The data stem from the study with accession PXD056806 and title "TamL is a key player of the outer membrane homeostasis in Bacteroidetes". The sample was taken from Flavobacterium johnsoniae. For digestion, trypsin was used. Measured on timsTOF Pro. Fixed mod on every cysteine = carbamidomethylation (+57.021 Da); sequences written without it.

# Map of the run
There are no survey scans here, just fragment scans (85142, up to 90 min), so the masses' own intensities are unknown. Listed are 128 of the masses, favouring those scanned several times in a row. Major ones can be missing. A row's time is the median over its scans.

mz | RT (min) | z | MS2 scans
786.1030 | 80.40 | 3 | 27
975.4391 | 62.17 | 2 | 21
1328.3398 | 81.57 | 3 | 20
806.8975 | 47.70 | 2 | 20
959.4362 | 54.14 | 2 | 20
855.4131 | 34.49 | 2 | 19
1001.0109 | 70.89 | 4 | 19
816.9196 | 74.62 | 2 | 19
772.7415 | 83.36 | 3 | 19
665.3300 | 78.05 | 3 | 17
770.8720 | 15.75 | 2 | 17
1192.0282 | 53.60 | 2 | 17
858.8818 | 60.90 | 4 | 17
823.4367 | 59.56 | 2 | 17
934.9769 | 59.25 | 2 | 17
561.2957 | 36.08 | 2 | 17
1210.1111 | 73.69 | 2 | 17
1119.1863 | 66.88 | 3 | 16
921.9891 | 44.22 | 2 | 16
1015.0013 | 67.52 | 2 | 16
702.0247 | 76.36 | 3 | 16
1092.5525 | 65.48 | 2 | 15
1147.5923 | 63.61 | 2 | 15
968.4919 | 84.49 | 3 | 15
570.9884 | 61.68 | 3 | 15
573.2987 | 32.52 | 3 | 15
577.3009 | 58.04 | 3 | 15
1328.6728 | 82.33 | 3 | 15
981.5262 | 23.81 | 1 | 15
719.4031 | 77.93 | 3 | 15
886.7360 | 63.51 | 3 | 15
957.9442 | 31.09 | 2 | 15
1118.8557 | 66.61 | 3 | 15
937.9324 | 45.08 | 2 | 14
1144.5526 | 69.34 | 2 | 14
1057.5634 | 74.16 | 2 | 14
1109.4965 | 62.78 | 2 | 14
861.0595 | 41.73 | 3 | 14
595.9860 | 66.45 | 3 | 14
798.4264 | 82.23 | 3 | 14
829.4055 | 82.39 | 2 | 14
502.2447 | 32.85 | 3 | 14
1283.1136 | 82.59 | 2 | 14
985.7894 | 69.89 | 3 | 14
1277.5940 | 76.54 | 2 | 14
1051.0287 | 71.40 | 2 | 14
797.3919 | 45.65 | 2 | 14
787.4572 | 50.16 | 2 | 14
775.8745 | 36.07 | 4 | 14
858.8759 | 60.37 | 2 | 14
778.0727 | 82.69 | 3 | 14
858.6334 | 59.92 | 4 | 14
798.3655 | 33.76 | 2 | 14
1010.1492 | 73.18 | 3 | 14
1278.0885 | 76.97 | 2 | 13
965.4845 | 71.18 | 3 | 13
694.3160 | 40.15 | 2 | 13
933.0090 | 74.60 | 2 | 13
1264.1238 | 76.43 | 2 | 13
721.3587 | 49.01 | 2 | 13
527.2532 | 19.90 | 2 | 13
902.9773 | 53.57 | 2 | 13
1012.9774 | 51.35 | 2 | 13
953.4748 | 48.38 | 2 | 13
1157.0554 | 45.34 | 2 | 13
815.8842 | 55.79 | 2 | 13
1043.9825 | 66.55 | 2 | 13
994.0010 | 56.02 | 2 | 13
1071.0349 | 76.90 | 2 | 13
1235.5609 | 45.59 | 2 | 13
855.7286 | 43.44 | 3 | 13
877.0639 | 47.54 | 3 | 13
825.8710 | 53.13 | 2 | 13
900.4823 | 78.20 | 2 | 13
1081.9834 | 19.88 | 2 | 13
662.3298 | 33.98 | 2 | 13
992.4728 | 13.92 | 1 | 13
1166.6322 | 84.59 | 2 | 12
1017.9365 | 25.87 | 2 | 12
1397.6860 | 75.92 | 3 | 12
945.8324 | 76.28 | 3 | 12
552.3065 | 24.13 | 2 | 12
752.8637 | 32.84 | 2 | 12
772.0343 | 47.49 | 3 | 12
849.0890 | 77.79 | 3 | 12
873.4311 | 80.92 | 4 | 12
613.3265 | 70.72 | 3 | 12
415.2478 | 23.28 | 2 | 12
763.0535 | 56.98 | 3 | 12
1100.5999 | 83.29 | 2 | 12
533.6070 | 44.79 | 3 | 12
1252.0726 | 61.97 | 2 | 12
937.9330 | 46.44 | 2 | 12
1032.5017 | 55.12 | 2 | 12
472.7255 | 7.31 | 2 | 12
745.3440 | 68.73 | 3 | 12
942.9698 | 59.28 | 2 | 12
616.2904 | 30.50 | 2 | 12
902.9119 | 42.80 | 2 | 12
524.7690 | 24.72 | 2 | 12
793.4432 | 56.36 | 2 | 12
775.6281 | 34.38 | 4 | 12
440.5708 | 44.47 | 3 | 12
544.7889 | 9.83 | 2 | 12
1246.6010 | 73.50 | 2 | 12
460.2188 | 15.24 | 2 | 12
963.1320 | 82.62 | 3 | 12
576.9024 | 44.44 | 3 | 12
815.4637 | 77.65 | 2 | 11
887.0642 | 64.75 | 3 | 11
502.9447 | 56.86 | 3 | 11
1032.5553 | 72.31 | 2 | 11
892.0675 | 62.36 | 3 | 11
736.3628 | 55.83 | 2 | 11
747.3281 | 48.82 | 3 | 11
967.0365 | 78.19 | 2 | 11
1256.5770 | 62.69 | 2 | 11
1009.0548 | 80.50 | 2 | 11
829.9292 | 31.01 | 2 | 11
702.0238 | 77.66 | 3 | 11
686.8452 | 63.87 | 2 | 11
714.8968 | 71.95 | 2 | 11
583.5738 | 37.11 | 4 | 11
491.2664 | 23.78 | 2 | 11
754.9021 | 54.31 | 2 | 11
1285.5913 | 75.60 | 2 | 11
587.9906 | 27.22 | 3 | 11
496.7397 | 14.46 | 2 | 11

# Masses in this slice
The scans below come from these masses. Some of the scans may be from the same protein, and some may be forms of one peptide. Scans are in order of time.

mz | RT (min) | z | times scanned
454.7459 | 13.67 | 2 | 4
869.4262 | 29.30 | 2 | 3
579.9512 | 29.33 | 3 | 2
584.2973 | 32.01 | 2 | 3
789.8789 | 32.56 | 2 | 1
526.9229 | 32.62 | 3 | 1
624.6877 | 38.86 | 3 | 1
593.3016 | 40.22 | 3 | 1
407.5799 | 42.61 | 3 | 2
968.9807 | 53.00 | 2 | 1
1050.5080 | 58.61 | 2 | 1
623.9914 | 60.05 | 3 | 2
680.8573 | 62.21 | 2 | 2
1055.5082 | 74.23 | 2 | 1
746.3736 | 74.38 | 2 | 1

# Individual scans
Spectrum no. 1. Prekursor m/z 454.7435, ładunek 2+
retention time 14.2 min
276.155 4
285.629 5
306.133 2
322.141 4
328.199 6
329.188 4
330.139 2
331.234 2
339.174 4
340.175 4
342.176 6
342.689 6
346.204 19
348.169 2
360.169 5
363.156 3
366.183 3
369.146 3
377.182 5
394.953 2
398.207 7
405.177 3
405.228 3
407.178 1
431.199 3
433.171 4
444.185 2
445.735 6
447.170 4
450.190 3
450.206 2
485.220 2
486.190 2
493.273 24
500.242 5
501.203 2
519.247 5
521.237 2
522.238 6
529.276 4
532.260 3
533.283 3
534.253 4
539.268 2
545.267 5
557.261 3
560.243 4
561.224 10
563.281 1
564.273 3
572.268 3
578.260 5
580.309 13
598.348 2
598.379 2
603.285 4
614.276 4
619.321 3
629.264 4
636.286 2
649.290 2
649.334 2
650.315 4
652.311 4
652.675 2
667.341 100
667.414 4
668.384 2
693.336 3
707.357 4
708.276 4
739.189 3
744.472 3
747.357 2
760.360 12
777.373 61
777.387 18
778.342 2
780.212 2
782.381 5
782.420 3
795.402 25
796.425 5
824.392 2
Annotated peaks: 346.204 y3+ +QAK | 493.273 y4+ +F | 580.309 y5+ +S | 667.341 y6+ +S | 795.402 y7+ +Q | 398.207 y7++ | 329.188 b3+ +IQS | 563.281 b5+ +SF | 328.199 y3-H2O+ | 649.334 y6-H2O+ | 650.315 y6-NH3+ | 777.387 y7-H2O+ | 545.267 b5-H2O+ | 445.735 prec-H2O++ | 322.141 internal SSF
Hits:
#1 IQSSFQAK (99%)

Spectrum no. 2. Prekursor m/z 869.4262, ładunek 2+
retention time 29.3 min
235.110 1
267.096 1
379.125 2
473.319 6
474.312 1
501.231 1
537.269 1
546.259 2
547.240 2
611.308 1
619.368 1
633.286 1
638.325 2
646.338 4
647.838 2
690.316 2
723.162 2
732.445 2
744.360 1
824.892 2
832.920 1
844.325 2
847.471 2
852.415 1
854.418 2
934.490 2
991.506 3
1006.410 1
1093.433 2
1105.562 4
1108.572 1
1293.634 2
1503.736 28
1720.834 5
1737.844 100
Annotated peaks: 473.319 y4+ | 732.445 y7+ +STA | 847.471 y8+ +D | 934.490 y9+ +S | 991.506 y10+ +G | 1105.562 y11+ +N | 646.338 y13++ +SV | 1503.736 y15+ +PD | 235.110 b2+ +FS | 633.286 b6+ | 1006.410 b10+ | 1093.433 b11+ +S | 1737.844 prec+
Hits:
#1 FSPDSVNGSDSTAGLKR (99%)

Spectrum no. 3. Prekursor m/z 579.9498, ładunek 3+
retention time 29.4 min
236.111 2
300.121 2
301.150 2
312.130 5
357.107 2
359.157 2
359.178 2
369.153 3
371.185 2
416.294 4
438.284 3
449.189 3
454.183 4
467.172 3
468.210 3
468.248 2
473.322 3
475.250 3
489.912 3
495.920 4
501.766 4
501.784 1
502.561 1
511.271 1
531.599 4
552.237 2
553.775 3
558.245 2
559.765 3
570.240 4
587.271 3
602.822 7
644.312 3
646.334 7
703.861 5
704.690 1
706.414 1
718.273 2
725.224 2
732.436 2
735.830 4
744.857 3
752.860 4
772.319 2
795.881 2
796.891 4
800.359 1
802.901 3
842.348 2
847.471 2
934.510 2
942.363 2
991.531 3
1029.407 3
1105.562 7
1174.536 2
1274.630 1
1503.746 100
Same neutral mass as scan 2, at another charge and at about the same time. Recurring here: scan 2's y4+, y7+, y8+, y9+, y11+, y13++ and y15+.
Annotated peaks: 416.294 y3+ +LKR | 473.322 y4+ +G | 732.436 y7+ +STA | 847.471 y8+ +D | 934.510 y9+ +S | 991.531 y10+ +G | 1105.562 y11+ +N | 602.822 y12++ +V | 646.334 y13++ +S | 703.861 y14++ +D | 1503.746 y15+ +P | 795.881 y16++ +S | 1274.630 y13-NH3+ | 300.121 internal SPD | 301.150 internal SVN
Hits:
#1 FSPDSVNGSDSTAGLKR (99%)

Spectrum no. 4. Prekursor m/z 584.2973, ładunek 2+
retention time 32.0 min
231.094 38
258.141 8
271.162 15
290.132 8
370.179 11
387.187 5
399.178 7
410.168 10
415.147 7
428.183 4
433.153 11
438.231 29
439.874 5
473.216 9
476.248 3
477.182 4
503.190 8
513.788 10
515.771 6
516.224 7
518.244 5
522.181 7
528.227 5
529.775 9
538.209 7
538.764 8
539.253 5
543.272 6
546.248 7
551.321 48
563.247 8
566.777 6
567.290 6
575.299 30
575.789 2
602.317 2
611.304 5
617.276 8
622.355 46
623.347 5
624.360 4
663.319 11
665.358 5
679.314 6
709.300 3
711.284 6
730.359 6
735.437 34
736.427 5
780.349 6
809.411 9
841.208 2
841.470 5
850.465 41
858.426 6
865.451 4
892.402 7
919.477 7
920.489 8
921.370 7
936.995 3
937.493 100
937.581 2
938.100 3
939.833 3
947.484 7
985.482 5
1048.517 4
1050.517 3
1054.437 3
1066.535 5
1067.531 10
Annotated peaks: 438.231 y3+ +YQK | 551.321 y4+ +I | 622.355 y5+ +A | 735.437 y6+ +L | 850.465 y7+ +D | 937.493 y8+ +S | 1066.535 y9+ +E | 231.094 b2+ +TE | 433.153 b4+ +SD | 546.248 b5+ +L | 617.276 b6+ +A | 730.359 b7+ +I | 258.141 y2-NH3+ | 919.477 y8-H2O+ | 1048.517 y9-H2O+ | 415.147 b4-H2O+ | 528.227 b5-H2O+ | 290.132 a3+ | 518.244 a5+ | 575.299 prec-H2O++ | 575.789 prec-NH3++ | 387.187 internal SDLA | 476.248 internal AIYQ
Hits:
#1 TESDLAIYQK (99%)

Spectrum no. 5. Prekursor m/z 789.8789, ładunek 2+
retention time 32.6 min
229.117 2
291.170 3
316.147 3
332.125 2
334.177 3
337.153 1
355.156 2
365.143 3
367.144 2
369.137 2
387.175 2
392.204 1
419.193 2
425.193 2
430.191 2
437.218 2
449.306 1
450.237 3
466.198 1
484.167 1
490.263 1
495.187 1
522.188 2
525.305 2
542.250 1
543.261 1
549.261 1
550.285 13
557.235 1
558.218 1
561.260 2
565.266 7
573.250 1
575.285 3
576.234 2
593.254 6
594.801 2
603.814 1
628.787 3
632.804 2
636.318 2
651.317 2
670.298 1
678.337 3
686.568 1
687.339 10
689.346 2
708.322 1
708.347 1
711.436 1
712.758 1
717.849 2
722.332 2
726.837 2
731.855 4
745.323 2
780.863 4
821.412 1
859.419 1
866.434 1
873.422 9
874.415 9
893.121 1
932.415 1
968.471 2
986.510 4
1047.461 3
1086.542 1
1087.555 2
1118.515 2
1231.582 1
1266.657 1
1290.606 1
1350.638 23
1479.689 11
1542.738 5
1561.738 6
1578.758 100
Annotated peaks: 291.170 y3+ +SGK | 550.285 y6+ +TTG | 687.339 y7+ +H | 873.422 y8+ +W | 437.218 y8++ | 986.510 y9+ +I | 575.285 y10++ +Y | 1350.638 y13+ +SGG | 1479.689 y14+ +E | 229.117 b2+ +VE | 316.147 b3+ +S | 430.191 b5+ +GG | 593.254 b6+ +Y | 1231.582 b11+ | 594.801 y11-H2O++ | 355.156 b4-H2O+ | 874.415 b8-H2O+ | 780.863 prec-H2O++ | 1578.758 prec+ | 334.177 internal GYI | 365.143 internal SGGY | 425.193 internal WHT
Hits:
#1 VESGGYIWHTTGSGK (99%)

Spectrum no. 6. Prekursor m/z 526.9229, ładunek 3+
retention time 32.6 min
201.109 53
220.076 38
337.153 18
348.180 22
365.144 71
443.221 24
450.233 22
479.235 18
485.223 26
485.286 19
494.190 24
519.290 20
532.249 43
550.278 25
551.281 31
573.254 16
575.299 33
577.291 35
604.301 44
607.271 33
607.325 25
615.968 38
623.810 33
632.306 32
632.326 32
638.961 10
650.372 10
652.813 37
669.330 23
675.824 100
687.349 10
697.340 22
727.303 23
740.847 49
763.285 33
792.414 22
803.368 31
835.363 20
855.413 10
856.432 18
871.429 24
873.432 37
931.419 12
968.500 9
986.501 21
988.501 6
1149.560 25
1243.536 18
The same neutral mass as scan 5, in a different charge state and at about the same time. Shared peaks include scan 5's y6+, y7+, y8+, y9+ and y10++.
Annotated peaks: 550.278 y6+ | 687.349 y7+ +H | 873.432 y8+ +W | 986.501 y9+ +I | 1149.560 y10+ +Y | 575.299 y10++ | 632.306 y12++ +GG | 675.824 y13++ +S | 669.330 y7-H2O+ | 855.413 y8-H2O+ | 968.500 y9-H2O+ | 365.144 internal SGGY
Hits:
#1 VESGGYIWHTTGSGK (99%)

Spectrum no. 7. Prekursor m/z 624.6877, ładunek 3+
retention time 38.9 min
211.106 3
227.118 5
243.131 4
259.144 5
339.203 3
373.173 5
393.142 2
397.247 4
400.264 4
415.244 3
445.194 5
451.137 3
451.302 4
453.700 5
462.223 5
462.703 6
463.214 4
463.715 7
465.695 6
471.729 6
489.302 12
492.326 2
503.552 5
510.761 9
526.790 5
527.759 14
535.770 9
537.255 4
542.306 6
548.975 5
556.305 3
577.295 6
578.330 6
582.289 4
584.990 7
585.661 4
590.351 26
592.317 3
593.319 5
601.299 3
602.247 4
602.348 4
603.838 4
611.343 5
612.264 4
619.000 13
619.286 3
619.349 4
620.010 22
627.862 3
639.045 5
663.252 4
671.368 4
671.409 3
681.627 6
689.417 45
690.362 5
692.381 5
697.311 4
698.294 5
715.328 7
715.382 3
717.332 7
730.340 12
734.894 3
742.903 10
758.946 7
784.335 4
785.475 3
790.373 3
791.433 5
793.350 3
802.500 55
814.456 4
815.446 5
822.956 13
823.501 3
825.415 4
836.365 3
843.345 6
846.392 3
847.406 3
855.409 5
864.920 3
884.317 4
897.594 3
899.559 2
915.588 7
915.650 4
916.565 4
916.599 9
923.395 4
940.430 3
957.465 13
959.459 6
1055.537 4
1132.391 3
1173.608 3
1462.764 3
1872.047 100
Annotated peaks: 489.302 y4+ | 590.351 y5+ +T | 689.417 y6+ +V | 802.500 y7+ +I | 915.588 y8+ +I | 822.956 y14++ | 548.975 y14+++ | 715.328 b6+ | 957.465 b8+ +NK | 535.770 b9++ +I | 592.317 b10++ +I | 692.381 b12++ +VT | 742.903 b13++ +T | 671.409 y6-H2O+ | 785.475 y7-NH3+ | 627.862 y11-H2O++ | 814.456 y14-NH3++ | 211.106 b2-NH3+ | 582.289 b5-H2O+ | 697.311 b6-H2O+ | 698.294 b6-NH3+ | 940.430 b8-NH3+ | 619.000 prec-NH3+++ | 1872.047 prec+ | 373.173 internal EKD
Hits:
#1 NLEKDDNKIIVTTIQK (99%)

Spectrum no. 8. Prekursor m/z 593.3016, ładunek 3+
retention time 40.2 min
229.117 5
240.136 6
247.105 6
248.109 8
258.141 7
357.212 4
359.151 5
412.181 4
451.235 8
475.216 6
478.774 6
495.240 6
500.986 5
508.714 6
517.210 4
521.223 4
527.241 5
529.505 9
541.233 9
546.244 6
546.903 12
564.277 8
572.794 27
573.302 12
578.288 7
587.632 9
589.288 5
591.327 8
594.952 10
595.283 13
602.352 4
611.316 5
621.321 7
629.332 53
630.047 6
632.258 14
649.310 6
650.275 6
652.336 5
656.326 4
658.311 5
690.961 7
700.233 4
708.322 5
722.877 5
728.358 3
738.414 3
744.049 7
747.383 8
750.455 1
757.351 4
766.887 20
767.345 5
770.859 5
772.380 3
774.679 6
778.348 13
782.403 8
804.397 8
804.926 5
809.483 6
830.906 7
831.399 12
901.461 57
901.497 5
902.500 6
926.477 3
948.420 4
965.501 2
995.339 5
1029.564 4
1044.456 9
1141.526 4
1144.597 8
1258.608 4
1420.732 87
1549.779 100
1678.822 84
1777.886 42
Annotated peaks: 602.352 y5+ | 804.397 y7+ +SD | 901.461 y8+ +P | 451.235 y8++ | 1029.564 y9+ +K | 1144.597 y10+ +D | 572.794 y10++ | 629.332 y11++ +L | 1420.732 y12+ +Y | 1549.779 y13+ +E | 1678.822 y14+ +E | 229.117 b2+ +VE | 521.223 b4+ +EY | 258.141 y2-H2O+ | 357.212 y3-H2O+ | 564.277 y10-NH3++ | 766.887 y13-NH3++ | 830.906 y14-H2O++ | 831.399 y14-NH3++ | 587.632 prec-NH3+++ | 1777.886 prec+
Hits:
#1 VEEYLDKPSDNLVEK (99%)

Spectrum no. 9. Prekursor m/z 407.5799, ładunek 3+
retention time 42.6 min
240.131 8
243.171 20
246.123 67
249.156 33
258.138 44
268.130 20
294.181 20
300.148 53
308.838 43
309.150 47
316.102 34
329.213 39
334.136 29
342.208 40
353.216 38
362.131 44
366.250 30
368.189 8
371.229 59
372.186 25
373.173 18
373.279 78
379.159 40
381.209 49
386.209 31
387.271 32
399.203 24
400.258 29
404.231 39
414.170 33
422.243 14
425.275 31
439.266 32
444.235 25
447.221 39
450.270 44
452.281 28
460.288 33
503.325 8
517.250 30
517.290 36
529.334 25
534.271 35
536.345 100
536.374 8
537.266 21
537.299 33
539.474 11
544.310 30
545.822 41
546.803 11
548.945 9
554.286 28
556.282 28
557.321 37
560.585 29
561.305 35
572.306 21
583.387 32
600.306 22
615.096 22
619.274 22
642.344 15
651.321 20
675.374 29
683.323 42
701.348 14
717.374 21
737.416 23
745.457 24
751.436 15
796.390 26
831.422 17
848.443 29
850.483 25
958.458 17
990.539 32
Annotated peaks: 373.279 y3+ +ILK | 536.345 y4+ +Y | 751.436 y6+ +SQ | 371.229 b3+ +IKE | 557.321 b5+ +VS | 848.443 b7+ +QY | 243.171 y2-NH3+ | 353.216 b3-H2O+ | 452.281 b4-H2O+ | 831.422 b7-NH3+ | 529.334 a5+
Hits:
#1 IKEVSQYILK (98%)

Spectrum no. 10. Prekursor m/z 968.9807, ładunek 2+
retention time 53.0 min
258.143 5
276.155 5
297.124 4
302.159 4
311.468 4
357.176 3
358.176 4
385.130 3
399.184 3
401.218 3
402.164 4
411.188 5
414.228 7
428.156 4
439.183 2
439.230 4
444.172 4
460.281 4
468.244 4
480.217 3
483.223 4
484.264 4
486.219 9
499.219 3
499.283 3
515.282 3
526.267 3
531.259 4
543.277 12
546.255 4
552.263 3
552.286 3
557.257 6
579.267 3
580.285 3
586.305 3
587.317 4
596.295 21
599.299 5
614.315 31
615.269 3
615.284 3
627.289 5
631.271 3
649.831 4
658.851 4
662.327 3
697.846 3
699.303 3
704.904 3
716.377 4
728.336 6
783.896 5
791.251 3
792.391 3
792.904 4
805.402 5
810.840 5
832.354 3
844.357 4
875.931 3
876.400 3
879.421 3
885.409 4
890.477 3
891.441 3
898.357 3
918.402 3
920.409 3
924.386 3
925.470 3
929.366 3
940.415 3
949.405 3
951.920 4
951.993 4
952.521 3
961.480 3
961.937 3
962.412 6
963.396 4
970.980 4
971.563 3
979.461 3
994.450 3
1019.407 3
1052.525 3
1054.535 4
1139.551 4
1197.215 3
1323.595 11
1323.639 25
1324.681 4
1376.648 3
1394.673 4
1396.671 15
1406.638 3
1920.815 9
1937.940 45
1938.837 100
Annotated peaks: 276.155 y2+ +EK | 460.281 y4+ +AL | 1052.525 y9+ | 1139.551 y10+ +S | 1323.639 y12+ +PS | 662.327 y12++ | 1394.673 y13+ +A | 697.846 y13++ | 875.931 y16++ +LNE | 925.470 y17++ +V | 414.228 b4+ | 543.277 b5+ +E | 614.315 b6+ +A | 1406.638 b13+ | 258.143 y2-H2O+ | 1376.648 y13-H2O+ | 596.295 b6-H2O+ | 515.282 a5+ | 357.176 internal LNE
Hits:
#1 SVLNEAPSSYQTEAALEK (99%)

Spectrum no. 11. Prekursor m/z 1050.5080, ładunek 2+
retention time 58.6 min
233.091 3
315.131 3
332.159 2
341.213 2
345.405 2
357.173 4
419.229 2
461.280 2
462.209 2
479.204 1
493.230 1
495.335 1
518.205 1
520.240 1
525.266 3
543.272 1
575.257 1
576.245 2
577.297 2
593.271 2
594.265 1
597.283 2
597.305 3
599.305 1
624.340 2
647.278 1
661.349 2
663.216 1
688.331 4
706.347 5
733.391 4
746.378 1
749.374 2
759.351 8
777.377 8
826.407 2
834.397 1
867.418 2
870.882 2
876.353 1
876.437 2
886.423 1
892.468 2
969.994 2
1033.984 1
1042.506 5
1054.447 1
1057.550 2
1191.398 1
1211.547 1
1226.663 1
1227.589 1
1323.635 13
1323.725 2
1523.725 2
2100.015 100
Relative to scan 10, this peptide measures about 163.05 Da heavier. Recurring here: scan 10's y12+. Moved by the same mass: that scan's b5+ to 706.347 (b6+ here), b6+ to 777.377 (b7+ here).
Annotated peaks: 1323.635 y12+ | 1523.725 y14+ +EA | 577.297 b5+ | 706.347 b6+ +E | 777.377 b7+ +A | 1211.547 b11+ | 867.418 y16-NH3++ | 233.091 b2-H2O+ | 332.159 b3-H2O+ | 688.331 b6-H2O+ | 2100.015 prec+
Hits:
#1 YSVLNEAPSSYQTEAALEK (60%)

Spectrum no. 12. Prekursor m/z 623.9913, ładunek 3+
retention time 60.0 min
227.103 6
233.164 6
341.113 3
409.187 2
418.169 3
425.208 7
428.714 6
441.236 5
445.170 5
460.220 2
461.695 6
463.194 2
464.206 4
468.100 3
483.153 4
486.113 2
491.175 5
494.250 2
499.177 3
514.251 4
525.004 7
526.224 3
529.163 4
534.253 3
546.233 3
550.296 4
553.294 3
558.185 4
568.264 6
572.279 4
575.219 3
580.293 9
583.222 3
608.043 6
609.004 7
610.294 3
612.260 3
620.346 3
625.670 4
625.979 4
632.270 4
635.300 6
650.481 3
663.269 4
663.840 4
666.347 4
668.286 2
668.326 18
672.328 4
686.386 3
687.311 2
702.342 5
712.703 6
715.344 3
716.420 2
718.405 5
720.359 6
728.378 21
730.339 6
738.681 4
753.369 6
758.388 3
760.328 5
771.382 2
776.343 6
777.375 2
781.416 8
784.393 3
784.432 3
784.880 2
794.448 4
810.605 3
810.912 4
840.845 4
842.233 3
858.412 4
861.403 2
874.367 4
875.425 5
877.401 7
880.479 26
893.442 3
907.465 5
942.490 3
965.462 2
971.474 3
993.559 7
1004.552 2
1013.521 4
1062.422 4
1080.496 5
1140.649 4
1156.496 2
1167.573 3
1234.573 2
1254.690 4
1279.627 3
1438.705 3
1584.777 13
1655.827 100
Annotated peaks: 425.208 y3+ +YDK | 553.294 y4+ +K | 668.326 y5+ +D | 781.416 y6+ +L | 880.479 y7+ +V | 993.559 y8+ +I | 1140.649 y9+ +F | 1254.690 y10+ +N | 728.378 y12++ +SN | 1584.777 y13+ +E | 1655.827 y14+ +A | 730.339 b7+ | 877.401 b8+ +F | 1438.705 y12-NH3+ | 784.393 y13-NH3++ | 702.342 a7+ | 445.170 internal ESNN | 463.194 internal SNNF
Hits:
#1 TIAESNNFIVLDKYDK (99%)

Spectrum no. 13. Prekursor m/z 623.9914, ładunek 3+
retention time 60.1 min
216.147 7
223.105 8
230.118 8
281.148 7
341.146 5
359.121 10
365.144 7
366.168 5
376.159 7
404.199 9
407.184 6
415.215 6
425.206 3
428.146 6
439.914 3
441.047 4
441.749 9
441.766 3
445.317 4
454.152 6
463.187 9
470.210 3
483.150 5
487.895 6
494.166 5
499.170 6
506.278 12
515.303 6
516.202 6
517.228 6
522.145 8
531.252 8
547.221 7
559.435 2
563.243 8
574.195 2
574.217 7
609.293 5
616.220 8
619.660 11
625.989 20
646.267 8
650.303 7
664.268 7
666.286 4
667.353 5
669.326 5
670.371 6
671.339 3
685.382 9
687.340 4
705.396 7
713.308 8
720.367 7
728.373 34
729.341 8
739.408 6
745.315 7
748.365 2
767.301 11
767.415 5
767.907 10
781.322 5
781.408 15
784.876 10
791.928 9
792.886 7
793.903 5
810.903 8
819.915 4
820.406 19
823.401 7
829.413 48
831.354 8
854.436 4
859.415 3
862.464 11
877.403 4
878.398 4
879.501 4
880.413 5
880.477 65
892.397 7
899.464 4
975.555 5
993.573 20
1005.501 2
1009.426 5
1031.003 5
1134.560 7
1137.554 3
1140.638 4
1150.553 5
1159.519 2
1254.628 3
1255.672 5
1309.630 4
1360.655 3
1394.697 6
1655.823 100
The same precursor as scan 12 and at about the same time. Shared peaks include scan 12's b8+, y3+, y6+, y7+, y8+, y9+, y12++ and y14+.
Annotated peaks: 425.206 y3+ +YDK | 781.408 y6+ +LDK | 880.477 y7+ +V | 993.573 y8+ +I | 1140.638 y9+ +F | 728.373 y12++ +SNN | 792.886 y13++ +E | 1655.823 y14+ +A | 415.215 b4+ | 877.403 b8+ | 650.303 y5-H2O+ | 862.464 y7-H2O+ | 975.555 y8-H2O+ | 819.915 y14-NH3++ | 713.308 b7-NH3+ | 376.159 internal NNF
Hits:
#1 TIAESNNFIVLDKYDK (99%)

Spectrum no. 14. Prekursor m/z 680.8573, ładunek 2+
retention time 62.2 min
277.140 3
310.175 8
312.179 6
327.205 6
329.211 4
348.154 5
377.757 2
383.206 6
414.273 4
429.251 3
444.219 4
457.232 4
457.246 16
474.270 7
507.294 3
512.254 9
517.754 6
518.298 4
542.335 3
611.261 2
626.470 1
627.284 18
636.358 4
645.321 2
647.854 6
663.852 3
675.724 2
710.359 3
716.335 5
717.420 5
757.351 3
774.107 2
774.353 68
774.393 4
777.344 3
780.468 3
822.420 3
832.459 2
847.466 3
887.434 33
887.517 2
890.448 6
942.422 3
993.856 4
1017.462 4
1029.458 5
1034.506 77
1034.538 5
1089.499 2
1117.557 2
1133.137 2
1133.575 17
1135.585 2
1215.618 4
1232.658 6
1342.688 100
Annotated peaks: 312.179 y2+ +HR | 512.254 y4+ +EA | 627.284 y5+ +D | 774.353 y6+ +F | 887.434 y7+ +I | 444.219 y7++ | 1034.506 y8+ +F | 517.754 y8++ | 1133.575 y9+ +V | 1232.658 y10+ +V | 327.205 b3+ +QVV | 474.270 b4+ +F | 1017.462 y8-NH3+ | 1215.618 y10-NH3+ | 310.175 b3-NH3+ | 457.246 b4-NH3+ | 507.294 internal VFIF
Hits:
#1 QVVFIFDEAHR (99%)

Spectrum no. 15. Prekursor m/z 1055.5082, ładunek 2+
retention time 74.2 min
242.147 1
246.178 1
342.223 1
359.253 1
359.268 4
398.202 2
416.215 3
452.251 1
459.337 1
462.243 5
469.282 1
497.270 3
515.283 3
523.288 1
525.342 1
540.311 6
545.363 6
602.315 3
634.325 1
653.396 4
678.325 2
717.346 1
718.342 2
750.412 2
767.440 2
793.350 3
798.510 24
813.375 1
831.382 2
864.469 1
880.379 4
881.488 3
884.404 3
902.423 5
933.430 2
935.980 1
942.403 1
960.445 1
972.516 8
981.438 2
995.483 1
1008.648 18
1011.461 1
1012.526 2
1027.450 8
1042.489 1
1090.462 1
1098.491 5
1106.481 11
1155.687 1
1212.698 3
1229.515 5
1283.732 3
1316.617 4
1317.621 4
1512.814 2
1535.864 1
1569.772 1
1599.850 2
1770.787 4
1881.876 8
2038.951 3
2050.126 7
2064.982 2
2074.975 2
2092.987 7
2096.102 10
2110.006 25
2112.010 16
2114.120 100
Annotated peaks: 462.243 y3+ +WTR | 678.325 y5+ +SE | 793.350 y6+ +D | 880.379 y7+ +S | 1027.450 y8+ +F | 1098.491 y9+ +A | 1229.515 y10+ +M | 469.282 b4+ | 540.311 b5+ +A | 653.396 b6+ +L | 767.440 b7+ +N | 881.488 b8+ +N | 1012.526 b9+ +M | 933.430 y16-NH3++ | 452.251 b4-NH3+ | 523.288 b5-NH3+ | 750.412 b7-NH3+ | 864.469 b8-NH3+ | 995.483 b9-NH3+ | 2110.006 prec+
Hits:
#1 VQLQALNNMAFSDSEWTR (99%)

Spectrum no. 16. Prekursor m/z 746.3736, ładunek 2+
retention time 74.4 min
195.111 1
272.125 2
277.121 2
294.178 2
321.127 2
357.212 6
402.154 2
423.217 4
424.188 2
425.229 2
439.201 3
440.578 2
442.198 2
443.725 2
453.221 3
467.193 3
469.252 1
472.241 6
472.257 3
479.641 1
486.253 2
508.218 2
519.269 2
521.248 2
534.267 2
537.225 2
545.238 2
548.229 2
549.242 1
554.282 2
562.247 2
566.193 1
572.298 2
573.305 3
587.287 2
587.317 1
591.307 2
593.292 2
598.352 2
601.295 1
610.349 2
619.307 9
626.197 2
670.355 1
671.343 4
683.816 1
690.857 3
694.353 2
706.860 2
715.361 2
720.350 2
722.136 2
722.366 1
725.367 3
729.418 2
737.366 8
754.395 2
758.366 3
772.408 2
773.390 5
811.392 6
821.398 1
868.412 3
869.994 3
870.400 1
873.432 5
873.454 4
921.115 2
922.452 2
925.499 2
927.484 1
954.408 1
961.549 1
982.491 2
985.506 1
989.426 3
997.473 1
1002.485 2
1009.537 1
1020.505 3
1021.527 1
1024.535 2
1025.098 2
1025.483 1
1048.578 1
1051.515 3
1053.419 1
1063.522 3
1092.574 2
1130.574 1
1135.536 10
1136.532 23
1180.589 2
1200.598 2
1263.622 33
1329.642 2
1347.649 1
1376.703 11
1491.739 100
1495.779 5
Annotated peaks: 423.217 y3+ +FEK | 671.343 y5+ +TF | 873.432 y7+ +TT | 1020.505 y8+ +F | 1135.536 y9+ +D | 1263.622 y10+ +K | 1376.703 y11+ +L | 357.212 b3+ +DLK | 472.241 b4+ +D | 619.307 b5+ +F | 720.350 b6+ +T | 821.398 b7+ +T | 922.452 b8+ +T | 1002.485 y8-H2O+ | 601.295 b5-H2O+ | 453.221 b8-NH3++ | 1051.515 b9-H2O+ | 591.307 a5+ | 737.366 prec-H2O++ | 1491.739 prec+ | 424.188 internal FFE
Hits:
#1 DLKDFTTTFFEK (99%)

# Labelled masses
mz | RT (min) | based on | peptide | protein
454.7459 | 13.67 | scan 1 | IQSSFQAK | Type I restriction enzyme endonuclease subunit (A5FBL4)
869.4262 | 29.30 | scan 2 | FSPDSVNGSDSTAGLKR | Type I restriction enzyme endonuclease subunit (A5FBL4)
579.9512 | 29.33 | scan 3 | FSPDSVNGSDSTAGLKR | Type I restriction enzyme endonuclease subunit (A5FBL4)
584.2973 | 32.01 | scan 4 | TESDLAIYQK | Type I restriction enzyme endonuclease subunit (A5FBL4)
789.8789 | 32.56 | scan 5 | VESGGYIWHTTGSGK | Type I restriction enzyme endonuclease subunit (A5FBL4)
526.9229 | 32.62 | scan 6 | VESGGYIWHTTGSGK | Type I restriction enzyme endonuclease subunit (A5FBL4)
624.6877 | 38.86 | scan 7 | NLEKDDNKIIVTTIQK | Type I restriction enzyme endonuclease subunit (A5FBL4)
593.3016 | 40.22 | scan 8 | VEEYLDKPSDNLVEK | Type I restriction enzyme endonuclease subunit (A5FBL4)
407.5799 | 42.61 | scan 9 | IKEVSQYILK | Type I restriction enzyme endonuclease subunit (A5FBL4)
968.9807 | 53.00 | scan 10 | SVLNEAPSSYQTEAALEK | Type I restriction enzyme endonuclease subunit (A5FBL4)
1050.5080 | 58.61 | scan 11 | YSVLNEAPSSYQTEAALEK (uncertain) | Type I restriction enzyme endonuclease subunit (A5FBL4), if the peptide is right
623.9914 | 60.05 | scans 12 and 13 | TIAESNNFIVLDKYDK | Type I restriction enzyme endonuclease subunit (A5FBL4)
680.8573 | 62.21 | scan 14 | QVVFIFDEAHR | Type I restriction enzyme endonuclease subunit (A5FBL4)
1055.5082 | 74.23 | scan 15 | VQLQALNNMAFSDSEWTR | Type I restriction enzyme endonuclease subunit (A5FBL4)
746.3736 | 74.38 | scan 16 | DLKDFTTTFFEK | Type I restriction enzyme endonuclease subunit (A5FBL4)

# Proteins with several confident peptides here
- Scans 1, 2, 3, 4, 5, 6, 7, 8, 9, 10, 12, 13, 14, 15 and 16: 12 peptides of Type I restriction enzyme endonuclease subunit (Fjoh_4396, A5FBL4). These scans cover residues 9-24, 26-43, 71-88, 90-104, 244-255, 292-299, 304-318, 358-390, 397-417 and 519-528 of its 1038 residues. Scan 11 may belong here too.